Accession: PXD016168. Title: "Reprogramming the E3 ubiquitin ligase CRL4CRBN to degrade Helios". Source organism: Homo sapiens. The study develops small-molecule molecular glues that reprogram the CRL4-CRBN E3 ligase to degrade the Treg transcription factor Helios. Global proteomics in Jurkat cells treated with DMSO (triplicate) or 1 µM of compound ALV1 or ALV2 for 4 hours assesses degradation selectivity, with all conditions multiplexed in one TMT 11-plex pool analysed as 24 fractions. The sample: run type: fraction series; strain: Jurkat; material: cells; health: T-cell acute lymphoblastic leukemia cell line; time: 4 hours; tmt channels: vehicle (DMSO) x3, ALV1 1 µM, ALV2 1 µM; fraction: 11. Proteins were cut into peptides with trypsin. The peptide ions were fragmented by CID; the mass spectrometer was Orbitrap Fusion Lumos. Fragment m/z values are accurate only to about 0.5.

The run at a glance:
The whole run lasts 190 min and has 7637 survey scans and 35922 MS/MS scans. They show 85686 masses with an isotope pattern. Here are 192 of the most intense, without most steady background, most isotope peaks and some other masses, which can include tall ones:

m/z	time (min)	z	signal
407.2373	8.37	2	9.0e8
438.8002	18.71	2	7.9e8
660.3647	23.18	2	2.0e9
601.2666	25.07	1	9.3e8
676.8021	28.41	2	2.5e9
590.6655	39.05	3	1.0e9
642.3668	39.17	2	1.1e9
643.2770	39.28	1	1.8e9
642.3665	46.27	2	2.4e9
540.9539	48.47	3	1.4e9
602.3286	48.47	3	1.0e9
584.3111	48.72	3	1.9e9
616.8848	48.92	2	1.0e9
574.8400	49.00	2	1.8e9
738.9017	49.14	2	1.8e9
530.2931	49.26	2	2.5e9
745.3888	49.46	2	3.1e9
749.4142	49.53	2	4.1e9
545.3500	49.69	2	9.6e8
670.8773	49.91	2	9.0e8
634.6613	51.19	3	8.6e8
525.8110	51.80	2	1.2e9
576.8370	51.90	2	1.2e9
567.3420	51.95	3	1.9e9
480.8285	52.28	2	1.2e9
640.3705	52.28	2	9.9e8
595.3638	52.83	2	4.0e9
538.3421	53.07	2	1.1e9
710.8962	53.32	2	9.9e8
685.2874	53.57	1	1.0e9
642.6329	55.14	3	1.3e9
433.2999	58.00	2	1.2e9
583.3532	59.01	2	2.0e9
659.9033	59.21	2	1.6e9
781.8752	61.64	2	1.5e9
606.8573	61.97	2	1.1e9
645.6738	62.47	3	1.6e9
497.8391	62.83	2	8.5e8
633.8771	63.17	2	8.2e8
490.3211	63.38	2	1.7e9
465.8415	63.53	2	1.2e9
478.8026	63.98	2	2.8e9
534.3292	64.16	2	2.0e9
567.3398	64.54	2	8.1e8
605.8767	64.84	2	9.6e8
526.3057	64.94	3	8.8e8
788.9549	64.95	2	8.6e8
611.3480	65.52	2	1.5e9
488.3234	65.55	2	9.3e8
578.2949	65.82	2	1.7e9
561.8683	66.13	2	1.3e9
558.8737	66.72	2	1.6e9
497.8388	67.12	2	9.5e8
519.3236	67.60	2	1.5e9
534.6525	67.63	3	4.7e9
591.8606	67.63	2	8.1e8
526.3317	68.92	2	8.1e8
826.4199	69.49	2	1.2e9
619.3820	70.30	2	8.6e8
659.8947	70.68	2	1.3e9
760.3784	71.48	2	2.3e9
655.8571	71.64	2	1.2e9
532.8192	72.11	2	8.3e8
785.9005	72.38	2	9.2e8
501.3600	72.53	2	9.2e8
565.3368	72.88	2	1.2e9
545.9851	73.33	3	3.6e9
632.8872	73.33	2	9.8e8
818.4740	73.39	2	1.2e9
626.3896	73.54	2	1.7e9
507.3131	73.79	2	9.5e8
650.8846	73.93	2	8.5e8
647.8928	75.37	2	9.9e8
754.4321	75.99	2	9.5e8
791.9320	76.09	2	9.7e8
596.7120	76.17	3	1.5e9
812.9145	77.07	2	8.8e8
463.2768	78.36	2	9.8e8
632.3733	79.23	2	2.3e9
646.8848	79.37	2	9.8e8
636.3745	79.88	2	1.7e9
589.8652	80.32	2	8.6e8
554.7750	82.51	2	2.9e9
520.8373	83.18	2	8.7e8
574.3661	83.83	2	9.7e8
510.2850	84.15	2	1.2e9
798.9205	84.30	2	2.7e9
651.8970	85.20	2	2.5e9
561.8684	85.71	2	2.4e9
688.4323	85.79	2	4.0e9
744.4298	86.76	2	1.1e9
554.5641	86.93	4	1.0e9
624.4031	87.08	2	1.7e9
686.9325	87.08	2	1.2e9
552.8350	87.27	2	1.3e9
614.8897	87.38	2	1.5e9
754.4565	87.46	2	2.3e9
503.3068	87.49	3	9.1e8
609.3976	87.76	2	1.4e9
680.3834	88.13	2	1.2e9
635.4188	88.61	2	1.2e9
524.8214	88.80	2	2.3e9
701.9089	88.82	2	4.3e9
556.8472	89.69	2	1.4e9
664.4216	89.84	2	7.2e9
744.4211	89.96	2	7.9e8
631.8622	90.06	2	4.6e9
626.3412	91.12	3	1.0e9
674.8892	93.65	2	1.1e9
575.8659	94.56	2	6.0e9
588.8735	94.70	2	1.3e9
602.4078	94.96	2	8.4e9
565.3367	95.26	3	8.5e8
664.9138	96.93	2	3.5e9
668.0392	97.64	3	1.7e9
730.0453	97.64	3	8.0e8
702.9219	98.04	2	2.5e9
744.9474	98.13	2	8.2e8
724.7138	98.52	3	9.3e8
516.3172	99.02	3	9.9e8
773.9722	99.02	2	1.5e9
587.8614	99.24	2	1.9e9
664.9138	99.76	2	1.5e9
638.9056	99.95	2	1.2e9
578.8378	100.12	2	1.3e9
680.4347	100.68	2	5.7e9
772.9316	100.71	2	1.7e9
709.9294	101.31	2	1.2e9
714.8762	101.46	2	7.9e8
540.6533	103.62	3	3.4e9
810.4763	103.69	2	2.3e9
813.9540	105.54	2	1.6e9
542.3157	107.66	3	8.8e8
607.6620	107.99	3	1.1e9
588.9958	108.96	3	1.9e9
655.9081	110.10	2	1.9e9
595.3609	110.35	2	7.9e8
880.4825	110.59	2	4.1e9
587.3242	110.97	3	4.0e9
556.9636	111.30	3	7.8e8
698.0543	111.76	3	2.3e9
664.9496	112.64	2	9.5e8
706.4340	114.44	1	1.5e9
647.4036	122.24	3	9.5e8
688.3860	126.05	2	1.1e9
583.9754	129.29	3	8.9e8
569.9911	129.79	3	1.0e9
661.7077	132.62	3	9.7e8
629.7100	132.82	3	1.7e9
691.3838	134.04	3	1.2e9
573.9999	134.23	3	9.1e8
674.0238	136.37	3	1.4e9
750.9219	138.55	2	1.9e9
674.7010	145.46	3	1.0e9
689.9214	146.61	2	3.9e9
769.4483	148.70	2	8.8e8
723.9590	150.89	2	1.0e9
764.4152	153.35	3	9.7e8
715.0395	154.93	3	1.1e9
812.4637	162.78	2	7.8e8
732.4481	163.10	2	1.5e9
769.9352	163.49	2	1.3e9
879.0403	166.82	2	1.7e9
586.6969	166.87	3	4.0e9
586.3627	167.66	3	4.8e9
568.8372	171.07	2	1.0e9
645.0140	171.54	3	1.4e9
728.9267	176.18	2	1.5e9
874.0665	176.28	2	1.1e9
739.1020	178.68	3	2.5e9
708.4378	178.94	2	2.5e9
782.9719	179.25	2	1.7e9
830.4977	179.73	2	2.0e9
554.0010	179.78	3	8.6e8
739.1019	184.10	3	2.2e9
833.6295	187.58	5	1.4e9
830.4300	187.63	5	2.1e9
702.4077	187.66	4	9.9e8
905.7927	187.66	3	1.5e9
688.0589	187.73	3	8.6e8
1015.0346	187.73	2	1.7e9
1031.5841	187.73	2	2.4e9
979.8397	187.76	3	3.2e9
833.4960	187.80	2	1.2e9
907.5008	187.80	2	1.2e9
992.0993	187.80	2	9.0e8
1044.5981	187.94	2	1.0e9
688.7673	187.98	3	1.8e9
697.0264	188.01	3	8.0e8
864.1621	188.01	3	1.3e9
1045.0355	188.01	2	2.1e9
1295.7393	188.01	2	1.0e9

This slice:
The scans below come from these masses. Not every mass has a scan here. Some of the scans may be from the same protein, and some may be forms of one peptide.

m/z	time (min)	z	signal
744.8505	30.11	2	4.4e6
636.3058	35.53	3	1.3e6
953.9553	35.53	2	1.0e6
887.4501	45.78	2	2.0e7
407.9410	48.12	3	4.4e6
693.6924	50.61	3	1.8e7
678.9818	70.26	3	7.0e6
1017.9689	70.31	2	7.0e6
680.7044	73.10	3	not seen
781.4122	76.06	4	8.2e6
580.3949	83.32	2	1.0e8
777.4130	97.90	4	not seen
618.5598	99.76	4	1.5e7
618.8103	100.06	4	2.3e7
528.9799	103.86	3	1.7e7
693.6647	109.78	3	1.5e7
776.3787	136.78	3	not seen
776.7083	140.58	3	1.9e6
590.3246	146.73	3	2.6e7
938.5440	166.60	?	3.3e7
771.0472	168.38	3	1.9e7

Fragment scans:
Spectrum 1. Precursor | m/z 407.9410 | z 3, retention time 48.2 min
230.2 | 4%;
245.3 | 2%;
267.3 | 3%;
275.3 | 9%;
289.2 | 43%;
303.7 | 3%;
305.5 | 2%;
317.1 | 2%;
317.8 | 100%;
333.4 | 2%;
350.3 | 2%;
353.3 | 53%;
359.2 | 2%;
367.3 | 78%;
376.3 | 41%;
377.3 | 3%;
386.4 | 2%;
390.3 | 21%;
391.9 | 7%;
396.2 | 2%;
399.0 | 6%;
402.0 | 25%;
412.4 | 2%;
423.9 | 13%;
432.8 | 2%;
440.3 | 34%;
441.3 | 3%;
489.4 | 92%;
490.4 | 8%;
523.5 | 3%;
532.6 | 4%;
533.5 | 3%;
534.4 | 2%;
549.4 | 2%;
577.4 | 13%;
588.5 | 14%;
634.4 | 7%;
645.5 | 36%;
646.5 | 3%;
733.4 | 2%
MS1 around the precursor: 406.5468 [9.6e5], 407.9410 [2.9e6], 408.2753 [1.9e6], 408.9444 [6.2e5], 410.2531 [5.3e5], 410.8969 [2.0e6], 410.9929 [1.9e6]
Peak identities: b4^2+ at 317.8, y2 at 489.4, b5^2+ at 367.3, b3^2+ at 289.2, y1 at 376.3, y4 at 645.5, b2 at 440.3, parent-H2O^3+ at 402.0, y3 at 588.5, b3 at 577.4, b6^2+ at 423.9, y2 isotope at 490.4, y5^2+ at 391.9, b4 at 634.4, y4 isotope at 646.5, y1 isotope at 377.3, b2 isotope at 441.3, y2^2+ at 245.3, y1-NH3 at 359.2, b5 at 733.4
Best hit: [TMT6plex]-PLHGVLK[TMT6plex] (85%)

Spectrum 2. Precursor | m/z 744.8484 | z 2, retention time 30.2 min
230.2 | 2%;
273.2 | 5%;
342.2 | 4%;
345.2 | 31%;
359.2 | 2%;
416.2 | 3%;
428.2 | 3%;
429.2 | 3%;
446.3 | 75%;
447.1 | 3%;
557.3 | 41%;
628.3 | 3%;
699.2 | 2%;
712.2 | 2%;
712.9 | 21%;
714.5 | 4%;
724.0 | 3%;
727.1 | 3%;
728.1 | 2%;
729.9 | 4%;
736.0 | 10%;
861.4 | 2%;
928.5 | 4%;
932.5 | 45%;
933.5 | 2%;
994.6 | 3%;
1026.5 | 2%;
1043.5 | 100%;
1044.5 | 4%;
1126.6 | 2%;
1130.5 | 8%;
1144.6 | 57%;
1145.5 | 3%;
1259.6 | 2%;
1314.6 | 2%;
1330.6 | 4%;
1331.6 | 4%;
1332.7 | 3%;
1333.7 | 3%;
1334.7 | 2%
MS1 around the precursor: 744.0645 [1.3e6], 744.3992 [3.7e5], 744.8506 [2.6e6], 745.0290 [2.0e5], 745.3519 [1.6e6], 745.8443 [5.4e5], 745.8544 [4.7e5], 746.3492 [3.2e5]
Peak identities: b7 at 1043.5, y4 at 446.3, y10 at 1144.6, y8 at 932.5, b3 at 557.3, b1 at 345.2, parent-H2O^2+ at 736.0, b8 at 1130.5, b7 isotope at 1044.5, a5 at 714.5, b6 at 928.5, y3-NH3 at 342.2, y10 isotope at 1145.5, b4 at 628.3, y4-NH3 at 429.2, y4 isotope at 447.1, y4-H2O at 428.2, y8 isotope at 933.5, y3 at 359.2, b7-NH3 at 1026.5, b10 at 1314.6, y7 at 861.4
Best hit: [TMT6plex]-DPDANWDSPSR (99%)

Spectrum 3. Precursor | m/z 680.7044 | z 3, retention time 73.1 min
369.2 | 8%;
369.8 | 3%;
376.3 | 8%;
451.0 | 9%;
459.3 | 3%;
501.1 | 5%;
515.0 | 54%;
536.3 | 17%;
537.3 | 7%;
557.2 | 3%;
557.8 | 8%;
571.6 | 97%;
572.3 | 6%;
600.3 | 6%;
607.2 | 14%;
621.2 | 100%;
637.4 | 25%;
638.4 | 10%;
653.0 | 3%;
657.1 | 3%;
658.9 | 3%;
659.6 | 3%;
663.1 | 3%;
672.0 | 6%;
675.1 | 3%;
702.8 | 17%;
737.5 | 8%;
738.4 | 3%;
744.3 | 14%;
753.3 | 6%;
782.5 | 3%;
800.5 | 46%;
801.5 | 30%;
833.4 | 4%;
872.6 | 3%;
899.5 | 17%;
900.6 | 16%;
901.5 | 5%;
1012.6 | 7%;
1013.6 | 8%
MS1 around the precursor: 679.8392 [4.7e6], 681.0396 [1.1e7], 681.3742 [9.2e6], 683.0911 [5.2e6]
Peak identities: b9^2+ at 621.2, b8^2+ or y12^3+ at 571.6, b7^2+ at 515.0, y4 at 800.5, y4 isotope at 801.5, y3 at 637.4, b10^2+ at 702.8, y2 at 536.3, y5 at 899.5, y3 isotope at 638.4, b6^2+ at 451.0, b5^2+ at 369.2, b5 at 737.5, y1 at 376.3, y6 at 1012.6, y2 isotope at 537.3, b4 at 600.3, y4-H2O at 782.5, b5 isotope at 738.4
Best hit: [TMT6plex]-VEAAHYQLVYTC[Carbamidomethyl]K[TMT6plex] (99%)

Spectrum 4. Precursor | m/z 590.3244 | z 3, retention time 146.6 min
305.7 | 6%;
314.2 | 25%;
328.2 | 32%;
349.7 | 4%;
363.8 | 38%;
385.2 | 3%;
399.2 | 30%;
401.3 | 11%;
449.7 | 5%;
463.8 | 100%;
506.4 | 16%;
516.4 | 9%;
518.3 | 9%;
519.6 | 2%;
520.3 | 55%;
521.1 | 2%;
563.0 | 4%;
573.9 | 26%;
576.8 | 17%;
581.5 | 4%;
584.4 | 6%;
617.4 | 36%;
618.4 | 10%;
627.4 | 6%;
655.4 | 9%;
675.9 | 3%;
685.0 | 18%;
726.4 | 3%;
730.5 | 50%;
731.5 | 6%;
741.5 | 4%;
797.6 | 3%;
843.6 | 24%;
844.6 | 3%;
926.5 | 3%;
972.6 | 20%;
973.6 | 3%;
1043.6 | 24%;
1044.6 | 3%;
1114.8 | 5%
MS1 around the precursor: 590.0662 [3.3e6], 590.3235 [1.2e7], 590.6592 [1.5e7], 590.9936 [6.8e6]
Peak identities: b6^2+ at 463.8, b7^2+ at 520.3, y6 at 730.5, b4^2+ at 363.8, y5 at 617.4, b3^2+ at 328.2, b5^2+ at 399.2, y9 at 1043.6, y7 at 843.6, y8 at 972.6, b10^2+ at 685.0, b8^2+ at 576.8, y3 at 401.3, y5 isotope at 618.4, b3 at 655.4, b2 at 518.3, y4 at 516.4, parent-H2O^3+ at 584.4, y6 isotope at 731.5, y10 at 1114.8, b11^2+ at 741.5, y9 isotope at 1044.6, b4 at 726.4, y7 isotope at 844.6, b10-H2O^2+ at 675.9, b6 at 926.5, b5 at 797.6, y8 isotope at 973.6
Best hit: [TMT6plex]-C[Carbamidomethyl]QHAAEIITDLLR (99%)

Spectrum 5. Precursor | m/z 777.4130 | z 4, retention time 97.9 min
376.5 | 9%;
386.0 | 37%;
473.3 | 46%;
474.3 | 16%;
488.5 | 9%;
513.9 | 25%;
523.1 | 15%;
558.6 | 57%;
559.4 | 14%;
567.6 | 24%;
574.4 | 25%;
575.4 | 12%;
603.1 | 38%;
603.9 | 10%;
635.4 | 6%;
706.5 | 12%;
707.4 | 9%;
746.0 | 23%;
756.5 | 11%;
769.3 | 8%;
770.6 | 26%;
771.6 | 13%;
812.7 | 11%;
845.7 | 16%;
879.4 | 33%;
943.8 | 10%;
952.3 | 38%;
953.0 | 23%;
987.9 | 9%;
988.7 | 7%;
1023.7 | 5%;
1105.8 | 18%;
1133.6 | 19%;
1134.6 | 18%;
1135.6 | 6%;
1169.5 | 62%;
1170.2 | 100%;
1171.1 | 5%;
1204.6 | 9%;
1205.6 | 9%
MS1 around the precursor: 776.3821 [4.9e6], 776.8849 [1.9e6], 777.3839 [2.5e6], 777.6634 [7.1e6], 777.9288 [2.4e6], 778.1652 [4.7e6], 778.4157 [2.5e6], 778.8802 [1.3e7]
Peak identities: b21^2+ at 1169.5, y2 at 473.3, y16^2+ at 952.3, y15^3+ or b10^2+ at 603.1, y5^2+ at 386.0, y5 at 770.6, y3 at 574.4, b9 at 1133.6, y2 isotope at 474.3, y5 isotope at 771.6, y3 isotope at 575.4, b4 at 706.5, b10 at 1204.6, b7^2+ at 488.5, y17^2+ at 987.9, b10 isotope at 1205.6
Best hit: [TMT6plex]-MTPFPATSAAPEPHPSTSTAQPVTPK[TMT6plex] (90%)

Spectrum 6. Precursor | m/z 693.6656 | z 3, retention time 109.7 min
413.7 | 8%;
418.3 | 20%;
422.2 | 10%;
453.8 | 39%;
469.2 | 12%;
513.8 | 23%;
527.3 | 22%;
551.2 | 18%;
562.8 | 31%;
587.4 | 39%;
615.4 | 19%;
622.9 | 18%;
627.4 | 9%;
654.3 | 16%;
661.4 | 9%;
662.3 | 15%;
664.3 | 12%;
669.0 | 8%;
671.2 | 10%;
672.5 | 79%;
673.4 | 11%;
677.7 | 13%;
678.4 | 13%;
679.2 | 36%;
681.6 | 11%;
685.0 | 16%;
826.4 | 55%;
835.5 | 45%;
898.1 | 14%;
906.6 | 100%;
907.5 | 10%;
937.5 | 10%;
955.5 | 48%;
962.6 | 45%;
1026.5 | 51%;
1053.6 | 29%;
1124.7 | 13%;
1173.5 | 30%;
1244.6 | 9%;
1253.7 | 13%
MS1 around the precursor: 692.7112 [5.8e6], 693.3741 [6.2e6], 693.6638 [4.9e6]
Peak identities: b7 at 906.6, b5 at 672.5, y6 at 826.4, y8 at 1026.5, y7 at 955.5, b15^2+ at 962.6, b6 at 835.5, y9^2+ at 587.4, b7^2+ at 453.8, y5 at 679.2, b9^2+ at 562.8, y9 at 1173.5, b8 at 1053.6, y8^2+ at 513.8, b8^2+ at 527.3, b6^2+ at 418.3, b4 at 615.4, y10^2+ at 622.9, y4 at 551.2, b5-H2O at 654.3, y5-NH3 at 662.3, b14^2+ at 898.1, b10 at 1253.7, b9 at 1124.7, b5 isotope at 673.4, y7-H2O at 937.5, y3 at 422.2, b7 isotope at 907.5, b10^2+ at 627.4, y10 at 1244.6, y5-H2O at 661.4, y6^2+ at 413.7
Best hit: [TMT6plex]-GQSLGYAFAEFQEHEH (99%)

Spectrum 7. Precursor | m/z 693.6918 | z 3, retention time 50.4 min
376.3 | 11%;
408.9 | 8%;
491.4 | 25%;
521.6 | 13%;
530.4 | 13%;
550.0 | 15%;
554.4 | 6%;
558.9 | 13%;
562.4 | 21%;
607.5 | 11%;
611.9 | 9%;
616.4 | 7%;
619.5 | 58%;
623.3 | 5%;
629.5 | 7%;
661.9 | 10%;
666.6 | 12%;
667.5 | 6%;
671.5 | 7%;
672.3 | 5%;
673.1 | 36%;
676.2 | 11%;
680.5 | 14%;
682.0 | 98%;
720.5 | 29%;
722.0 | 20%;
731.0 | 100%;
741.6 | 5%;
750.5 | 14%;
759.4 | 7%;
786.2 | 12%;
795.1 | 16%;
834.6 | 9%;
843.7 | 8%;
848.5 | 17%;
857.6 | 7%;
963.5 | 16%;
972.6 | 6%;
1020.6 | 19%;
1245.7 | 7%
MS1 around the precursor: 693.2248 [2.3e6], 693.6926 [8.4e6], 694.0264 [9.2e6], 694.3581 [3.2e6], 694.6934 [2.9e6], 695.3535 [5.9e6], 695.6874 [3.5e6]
Peak identities: b11^2+ at 731.0, y4 at 619.5, y5 or b4 at 720.5, y2 at 491.4, y3 at 562.4, b11-H2O^2+ at 722.0, b7 at 1020.6, b5 at 848.5, b13^2+ at 795.1, b6 at 963.5, y9-H2O^2+ at 550.0, b12-H2O^2+ at 750.5, y11^2+ or b10^2+ at 680.5, y8-H2O^2+ at 521.6, y8^2+ at 530.4, y9^2+ at 558.9, b13-H2O^2+ at 786.2, y1 at 376.3, b3 at 607.5, y6 at 834.6, b14-H2O^2+ at 843.7, b12^2+ at 759.4, b9 at 1245.7, y10^2+ at 616.4, b9^2+ at 623.3
Best hit: [TMT6plex]-MVM[Oxidation]IQDGPQNTGADK[TMT6plex] (60%); [TMT6plex]-M[Oxidation]VMIQDGPQNTGADK[TMT6plex] (40%)
These differ only in where the modification sits.

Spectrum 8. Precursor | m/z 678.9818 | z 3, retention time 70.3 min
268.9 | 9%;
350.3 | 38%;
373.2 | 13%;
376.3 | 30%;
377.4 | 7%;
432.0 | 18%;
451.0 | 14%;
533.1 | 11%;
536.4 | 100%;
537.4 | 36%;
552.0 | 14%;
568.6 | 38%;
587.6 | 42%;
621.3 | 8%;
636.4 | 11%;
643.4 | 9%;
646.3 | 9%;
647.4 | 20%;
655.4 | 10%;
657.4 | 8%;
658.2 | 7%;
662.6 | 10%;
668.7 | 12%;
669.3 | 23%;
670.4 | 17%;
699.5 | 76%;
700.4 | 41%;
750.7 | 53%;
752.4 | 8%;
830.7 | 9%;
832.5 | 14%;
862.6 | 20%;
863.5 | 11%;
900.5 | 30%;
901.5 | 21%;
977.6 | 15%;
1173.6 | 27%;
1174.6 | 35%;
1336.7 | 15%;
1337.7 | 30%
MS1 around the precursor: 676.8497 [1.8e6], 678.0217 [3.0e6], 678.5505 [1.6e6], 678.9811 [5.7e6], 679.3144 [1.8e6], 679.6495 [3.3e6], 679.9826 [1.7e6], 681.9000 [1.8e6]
Peak identities: y2 at 536.4, y3 at 699.5, b14^2+ at 750.7, b12^2+ at 587.6, y3 isotope at 700.4, y7^2+ at 568.6, y3^2+ at 350.3, y2 isotope at 537.4, y1 at 376.3, b9 at 900.5, b12 at 1173.6, b9 isotope at 901.5, y4 at 862.6, b6 at 647.4, y4^2+ at 432.0, b13 at 1336.7, b9^2+ at 451.0, b11^2+ at 552.0, b3 at 373.2, y4 isotope at 863.5, b15^2+ at 830.7, y2^2+ at 268.9, y9^2+ at 646.3, y1 isotope at 377.4
Best hit: C[Carbamidomethyl]VIC[Carbamidomethyl]GGPGVSDAYYC[Carbamidomethyl]K[TMT6plex] (99%)

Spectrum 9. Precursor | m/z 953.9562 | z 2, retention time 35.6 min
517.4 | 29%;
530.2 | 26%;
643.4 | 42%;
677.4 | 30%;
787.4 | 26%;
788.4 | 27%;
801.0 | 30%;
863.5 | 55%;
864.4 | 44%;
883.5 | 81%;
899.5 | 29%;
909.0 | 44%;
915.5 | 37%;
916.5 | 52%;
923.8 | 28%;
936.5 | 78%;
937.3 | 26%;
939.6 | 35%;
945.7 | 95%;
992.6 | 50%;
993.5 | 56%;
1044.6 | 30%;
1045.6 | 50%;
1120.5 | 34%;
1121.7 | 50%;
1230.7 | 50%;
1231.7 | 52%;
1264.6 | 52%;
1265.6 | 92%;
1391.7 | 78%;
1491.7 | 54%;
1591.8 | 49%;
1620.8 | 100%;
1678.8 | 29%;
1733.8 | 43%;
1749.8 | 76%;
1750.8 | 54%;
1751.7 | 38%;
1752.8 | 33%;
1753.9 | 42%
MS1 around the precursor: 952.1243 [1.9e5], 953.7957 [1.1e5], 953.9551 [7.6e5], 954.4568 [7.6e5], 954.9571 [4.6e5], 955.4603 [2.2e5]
Peak identities: b6 at 863.5, b10 at 1264.6, b7 at 992.6, y11 at 1230.7, y5 at 643.4, y8 at 915.5, b8 at 1120.5, b4 at 677.4, y9 at 1044.6, b3 at 517.4, y7 at 787.4
Best hit: [TMT6plex]-SSLC[Carbamidomethyl]GEEQGSPEELR (90%)

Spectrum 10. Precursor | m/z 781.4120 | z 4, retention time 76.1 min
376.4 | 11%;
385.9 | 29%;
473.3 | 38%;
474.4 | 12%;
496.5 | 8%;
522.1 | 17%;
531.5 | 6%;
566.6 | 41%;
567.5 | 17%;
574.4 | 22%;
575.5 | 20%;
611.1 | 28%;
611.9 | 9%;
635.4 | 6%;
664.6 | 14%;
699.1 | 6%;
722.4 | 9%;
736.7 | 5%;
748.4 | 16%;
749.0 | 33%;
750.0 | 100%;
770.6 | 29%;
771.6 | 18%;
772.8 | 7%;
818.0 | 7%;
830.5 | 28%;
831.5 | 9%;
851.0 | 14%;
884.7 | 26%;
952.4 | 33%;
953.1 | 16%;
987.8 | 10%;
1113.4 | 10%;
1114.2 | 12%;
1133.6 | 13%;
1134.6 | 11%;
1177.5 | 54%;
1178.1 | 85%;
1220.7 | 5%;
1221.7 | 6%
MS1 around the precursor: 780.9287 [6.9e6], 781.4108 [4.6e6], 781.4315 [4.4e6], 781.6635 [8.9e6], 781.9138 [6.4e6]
Against scan 5, this peptide measures about 16.00 Da heavier. Recurring here: scan 5's y2, y3, y5, y5^2+, y16^2+ and y17^2+. Shifted by that mass, divided by the ion's charge: scan 5's b4 to 722.4, b7^2+ to 496.5, b10 to 1220.7, b21^2+ to 1177.5.
Peak identities: b21^2+ at 1177.5, y2 at 473.3, y16^2+ at 952.4, y5 at 770.6, y5^2+ at 385.9, b10^2+ at 611.1, y3 at 574.4, y5 isotope at 771.6, y2 isotope at 474.4, y1 at 376.4, y17^2+ at 987.8, b20^2+ at 1113.4, b4 at 722.4, b7^2+ at 496.5, y16^3+ at 635.4, b10 at 1220.7
Best hit: [TMT6plex]-M[Oxidation]TPFPATSAAPEPHPSTSTAQPVTPK[TMT6plex] (90%)

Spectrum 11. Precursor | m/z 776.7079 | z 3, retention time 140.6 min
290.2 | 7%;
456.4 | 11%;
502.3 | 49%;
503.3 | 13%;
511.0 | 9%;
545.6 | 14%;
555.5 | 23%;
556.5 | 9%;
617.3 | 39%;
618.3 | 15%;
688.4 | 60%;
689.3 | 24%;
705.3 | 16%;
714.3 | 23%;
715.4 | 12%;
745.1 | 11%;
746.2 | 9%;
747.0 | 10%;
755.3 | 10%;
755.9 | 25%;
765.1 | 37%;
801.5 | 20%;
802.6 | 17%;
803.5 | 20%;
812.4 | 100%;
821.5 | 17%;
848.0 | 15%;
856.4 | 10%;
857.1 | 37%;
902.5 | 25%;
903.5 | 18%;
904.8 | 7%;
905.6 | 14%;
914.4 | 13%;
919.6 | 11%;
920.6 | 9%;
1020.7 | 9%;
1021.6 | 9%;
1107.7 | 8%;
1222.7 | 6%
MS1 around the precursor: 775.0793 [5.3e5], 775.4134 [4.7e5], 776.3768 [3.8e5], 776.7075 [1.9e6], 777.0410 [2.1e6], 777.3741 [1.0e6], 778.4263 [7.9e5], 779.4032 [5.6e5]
Peak identities: y6 at 688.4, y4 at 502.3, y5 at 617.3, y8 at 902.5, y6 isotope at 689.3, b11^2+ at 714.3, b3 at 555.5, y7 at 801.5, y8 isotope at 903.5, y5 isotope at 618.3, y4 isotope at 503.3, b15^2+ at 914.4, b2 at 456.4, b6 at 919.6, b14^2+ at 856.4, b7^2+ at 511.0, b7 at 1020.7, b3 isotope at 556.5, b8 at 1107.7, y2 at 290.2, b15-H2O^2+ at 904.8, b9 at 1222.7
Best hit: [TMT6plex]-LIVC[Carbamidomethyl]GM[Oxidation]TSN[Deamidated]GFTIADPDDR (95%)

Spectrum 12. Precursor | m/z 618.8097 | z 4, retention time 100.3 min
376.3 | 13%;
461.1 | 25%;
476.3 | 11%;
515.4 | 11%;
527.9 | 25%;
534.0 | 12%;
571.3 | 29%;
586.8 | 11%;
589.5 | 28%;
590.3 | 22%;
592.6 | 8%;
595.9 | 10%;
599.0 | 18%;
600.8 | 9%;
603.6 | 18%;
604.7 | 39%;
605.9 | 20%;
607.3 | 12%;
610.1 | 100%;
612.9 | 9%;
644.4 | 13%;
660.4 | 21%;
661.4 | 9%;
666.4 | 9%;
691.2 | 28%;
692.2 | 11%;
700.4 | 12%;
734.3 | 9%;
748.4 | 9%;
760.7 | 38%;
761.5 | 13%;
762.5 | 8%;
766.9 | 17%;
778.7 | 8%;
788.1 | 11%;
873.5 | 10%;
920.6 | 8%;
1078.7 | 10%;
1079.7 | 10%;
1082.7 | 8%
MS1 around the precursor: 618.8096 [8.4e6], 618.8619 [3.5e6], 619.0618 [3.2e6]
Peak identities: y15^3+ at 610.1, b14^3+ at 604.7, y4 at 589.5, y5 at 660.4, b4 at 644.4, y6 at 761.5, y13^3+ at 534.0, y3 at 476.3, b3 at 515.4, b6 at 873.5, y5 isotope at 661.4, b16^3+ at 666.4, b17-H2O^2+ at 1082.7, b12-H2O^2+ at 778.7
Best hit: [TMT6plex]-TALENDSLHFSEHTALWDR selected as M+1 (85%)

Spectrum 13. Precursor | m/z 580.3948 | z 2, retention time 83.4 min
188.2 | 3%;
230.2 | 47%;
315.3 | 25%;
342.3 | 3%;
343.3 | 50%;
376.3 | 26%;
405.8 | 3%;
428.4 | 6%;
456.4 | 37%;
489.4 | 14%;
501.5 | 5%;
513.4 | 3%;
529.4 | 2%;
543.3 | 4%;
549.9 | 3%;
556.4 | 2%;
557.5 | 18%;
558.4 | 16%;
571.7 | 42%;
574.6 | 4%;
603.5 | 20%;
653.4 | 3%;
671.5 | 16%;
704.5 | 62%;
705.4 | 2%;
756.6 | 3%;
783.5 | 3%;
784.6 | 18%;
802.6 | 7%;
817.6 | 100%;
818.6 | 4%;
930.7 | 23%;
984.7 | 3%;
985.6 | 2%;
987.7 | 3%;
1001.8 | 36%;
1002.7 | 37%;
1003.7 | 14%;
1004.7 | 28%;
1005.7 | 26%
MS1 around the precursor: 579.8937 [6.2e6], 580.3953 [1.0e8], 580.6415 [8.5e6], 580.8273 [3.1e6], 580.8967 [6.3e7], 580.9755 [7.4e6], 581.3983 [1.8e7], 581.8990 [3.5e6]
Peak identities: y6 at 817.6, y5 at 704.5, b1 at 343.3, parent-H2O^2+ at 571.7, b2 at 456.4, y1 at 376.3, a1 at 315.3, y4 at 603.5, b6 at 784.6, b3 at 557.5, b5 at 671.5, y2 at 489.4, a2 at 428.4, y6 isotope at 818.6, a6 at 756.6, b5-H2O at 653.4, y5 isotope at 705.4
Best hit: [TMT6plex]-ILTGGLK[TMT6plex] (30%); [TMT6plex]-ILTGLGK[TMT6plex] (25%); [TMT6plex]-LTIGGIK[TMT6plex] (15%)

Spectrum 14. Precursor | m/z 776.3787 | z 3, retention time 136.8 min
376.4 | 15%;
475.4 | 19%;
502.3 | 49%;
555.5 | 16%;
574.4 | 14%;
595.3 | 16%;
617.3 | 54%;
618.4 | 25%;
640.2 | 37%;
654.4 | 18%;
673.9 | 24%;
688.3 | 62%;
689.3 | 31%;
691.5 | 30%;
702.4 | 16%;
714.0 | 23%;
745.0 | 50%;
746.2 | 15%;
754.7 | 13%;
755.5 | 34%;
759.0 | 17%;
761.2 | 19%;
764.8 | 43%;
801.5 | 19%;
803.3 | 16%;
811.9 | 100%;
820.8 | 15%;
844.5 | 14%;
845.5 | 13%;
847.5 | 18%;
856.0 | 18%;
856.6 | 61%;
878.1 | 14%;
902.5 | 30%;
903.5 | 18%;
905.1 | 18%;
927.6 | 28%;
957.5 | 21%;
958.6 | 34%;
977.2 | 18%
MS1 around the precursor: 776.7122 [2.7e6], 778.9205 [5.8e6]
Against scan 11, this peptide measures about 0.99 Da lighter. The peaks in common include that scan's b3, b14^2+, y4, y5, y6, y7 and y8.
Peak identities: y6 at 688.3, y5 at 617.3, y4 at 502.3, b10^2+ at 640.2, y6 isotope at 689.3, y8 at 902.5, y17-H2O^2+ at 927.6, y5 isotope at 618.4, y7 at 801.5, b14^2+ at 856.0, y8 isotope at 903.5, y12^2+ at 654.4, b3 at 555.5, b13^2+ at 820.8, y16-H2O^2+ at 878.1
Best hit: [TMT6plex]-LIVC[Carbamidomethyl]GM[Oxidation]TSNGFTIADPDDR (90%)

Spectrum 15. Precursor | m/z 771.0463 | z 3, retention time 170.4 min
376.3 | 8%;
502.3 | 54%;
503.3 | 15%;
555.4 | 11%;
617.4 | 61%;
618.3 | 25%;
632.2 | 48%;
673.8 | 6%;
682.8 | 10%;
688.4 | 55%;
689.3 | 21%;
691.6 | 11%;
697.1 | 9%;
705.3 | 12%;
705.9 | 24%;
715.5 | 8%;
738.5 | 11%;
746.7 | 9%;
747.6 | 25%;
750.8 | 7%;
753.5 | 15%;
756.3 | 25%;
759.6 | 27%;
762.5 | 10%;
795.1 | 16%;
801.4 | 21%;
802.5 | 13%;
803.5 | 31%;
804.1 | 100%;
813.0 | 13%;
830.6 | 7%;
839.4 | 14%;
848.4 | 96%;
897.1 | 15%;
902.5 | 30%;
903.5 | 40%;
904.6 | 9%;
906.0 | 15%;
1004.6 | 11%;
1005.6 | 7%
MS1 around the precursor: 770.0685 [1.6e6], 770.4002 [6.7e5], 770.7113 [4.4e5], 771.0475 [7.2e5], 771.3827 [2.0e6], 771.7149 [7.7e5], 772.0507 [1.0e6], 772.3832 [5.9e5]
Against scan 14, this peptide measures about 16.00 Da lighter. Shared peaks include scan 14's b3, y4, y5, y6, y7 and y8. Shifted by that mass, divided by the ion's charge: that scan's b10^2+ to 632.2, b14^2+ to 848.4.
Peak identities: b14^2+ at 848.4, y5 at 617.4, y6 at 688.4, y4 at 502.3, b10^2+ at 632.2, b6 at 903.5, b13-H2O^2+ at 803.5, y8 at 902.5, y5 isotope at 618.3, b12^2+ at 756.3, y7 at 801.4, y6 isotope at 689.3, y4 isotope at 503.3, y7 isotope at 802.5, y13^2+ or b11^2+ at 705.3, b7 at 1004.6, b3 at 555.4, b6 isotope at 904.6, b4 at 715.5, b7 isotope at 1005.6
Best hit: [TMT6plex]-LIVC[Carbamidomethyl]GMTSNGFTIADPDDR (99%)

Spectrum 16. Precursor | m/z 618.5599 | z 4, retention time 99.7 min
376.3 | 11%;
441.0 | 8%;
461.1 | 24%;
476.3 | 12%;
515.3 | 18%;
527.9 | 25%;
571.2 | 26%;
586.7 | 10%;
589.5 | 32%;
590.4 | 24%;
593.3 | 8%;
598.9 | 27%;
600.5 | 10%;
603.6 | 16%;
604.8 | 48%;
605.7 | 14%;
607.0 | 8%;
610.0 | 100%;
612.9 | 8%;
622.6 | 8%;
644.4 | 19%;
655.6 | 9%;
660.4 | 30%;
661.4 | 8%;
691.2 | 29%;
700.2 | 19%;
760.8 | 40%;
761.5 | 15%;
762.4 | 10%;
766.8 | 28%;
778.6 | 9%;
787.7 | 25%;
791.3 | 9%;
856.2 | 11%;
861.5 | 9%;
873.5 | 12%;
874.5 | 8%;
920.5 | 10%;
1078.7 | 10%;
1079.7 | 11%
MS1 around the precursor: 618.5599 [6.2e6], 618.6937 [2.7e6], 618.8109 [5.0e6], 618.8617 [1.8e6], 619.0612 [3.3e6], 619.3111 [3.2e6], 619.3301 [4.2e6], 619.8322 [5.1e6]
Peak identities: y15^3+ at 610.0, b14^3+ at 604.8, y4 at 589.5, y5 at 660.4, b12^2+ at 787.7, b4 at 644.4, y11^2+ at 700.2, b3 at 515.3, y6 at 761.5, y3 at 476.3, b6 at 873.5, b13^2+ at 856.2, b12-H2O^2+ at 778.6, y5 isotope at 661.4, b6 isotope at 874.5
Best hit: [TMT6plex]-TALENDSLHFSEHTALWDR (99%)

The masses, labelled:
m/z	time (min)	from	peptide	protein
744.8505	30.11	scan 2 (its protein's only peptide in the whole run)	[TMT6plex]-DPDANWDSPSR	AFF4 (rests on one peptide)
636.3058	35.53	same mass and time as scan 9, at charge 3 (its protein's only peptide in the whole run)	[TMT6plex]-SSLC[Carbamidomethyl]GEEQGSPEELR	KIF7 (rests on one peptide)
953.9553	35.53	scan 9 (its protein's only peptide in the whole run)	[TMT6plex]-SSLC[Carbamidomethyl]GEEQGSPEELR	KIF7 (rests on one peptide)
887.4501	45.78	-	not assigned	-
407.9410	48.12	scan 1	[TMT6plex]-PLHGVLK[TMT6plex]	-
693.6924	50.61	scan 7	[TMT6plex]-MVM[Oxidation]IQDGPQNTGADK[TMT6plex] (site uncertain)	FUBP1
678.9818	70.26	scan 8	C[Carbamidomethyl]VIC[Carbamidomethyl]GGPGVSDAYYC[Carbamidomethyl]K[TMT6plex]	PHF5A
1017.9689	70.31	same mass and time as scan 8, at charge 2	C[Carbamidomethyl]VIC[Carbamidomethyl]GGPGVSDAYYC[Carbamidomethyl]K[TMT6plex]	PHF5A
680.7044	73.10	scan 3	[TMT6plex]-VEAAHYQLVYTC[Carbamidomethyl]K[TMT6plex]	DNLZ
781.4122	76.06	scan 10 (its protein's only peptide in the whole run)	[TMT6plex]-M[Oxidation]TPFPATSAAPEPHPSTSTAQPVTPK[TMT6plex]	MDC1 (rests on one peptide)
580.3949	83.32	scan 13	[TMT6plex]-ILTGGLK[TMT6plex] (only a guess)	-
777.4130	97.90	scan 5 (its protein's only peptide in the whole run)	[TMT6plex]-MTPFPATSAAPEPHPSTSTAQPVTPK[TMT6plex]	MDC1 (rests on one peptide)
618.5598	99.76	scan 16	[TMT6plex]-TALENDSLHFSEHTALWDR	PRKACB
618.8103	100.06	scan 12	[TMT6plex]-TALENDSLHFSEHTALWDR selected as M+1	PRKACB
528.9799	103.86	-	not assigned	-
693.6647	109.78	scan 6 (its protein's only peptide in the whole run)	[TMT6plex]-GQSLGYAFAEFQEHEH	RBM28 (rests on one peptide)
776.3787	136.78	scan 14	[TMT6plex]-LIVC[Carbamidomethyl]GM[Oxidation]TSNGFTIADPDDR	RO60
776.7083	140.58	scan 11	[TMT6plex]-LIVC[Carbamidomethyl]GM[Oxidation]TSN[Deamidated]GFTIADPDDR	RO60
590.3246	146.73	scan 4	[TMT6plex]-C[Carbamidomethyl]QHAAEIITDLLR	FUBP1
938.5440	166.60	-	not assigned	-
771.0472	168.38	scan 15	[TMT6plex]-LIVC[Carbamidomethyl]GMTSNGFTIADPDDR	RO60

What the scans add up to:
- Scans 4 and 7: 2 peptides of Far upstream element-binding protein 1 (FUBP1, Q96AE4). These scans cover residues 219-233 and 332-344 of its 644 residues.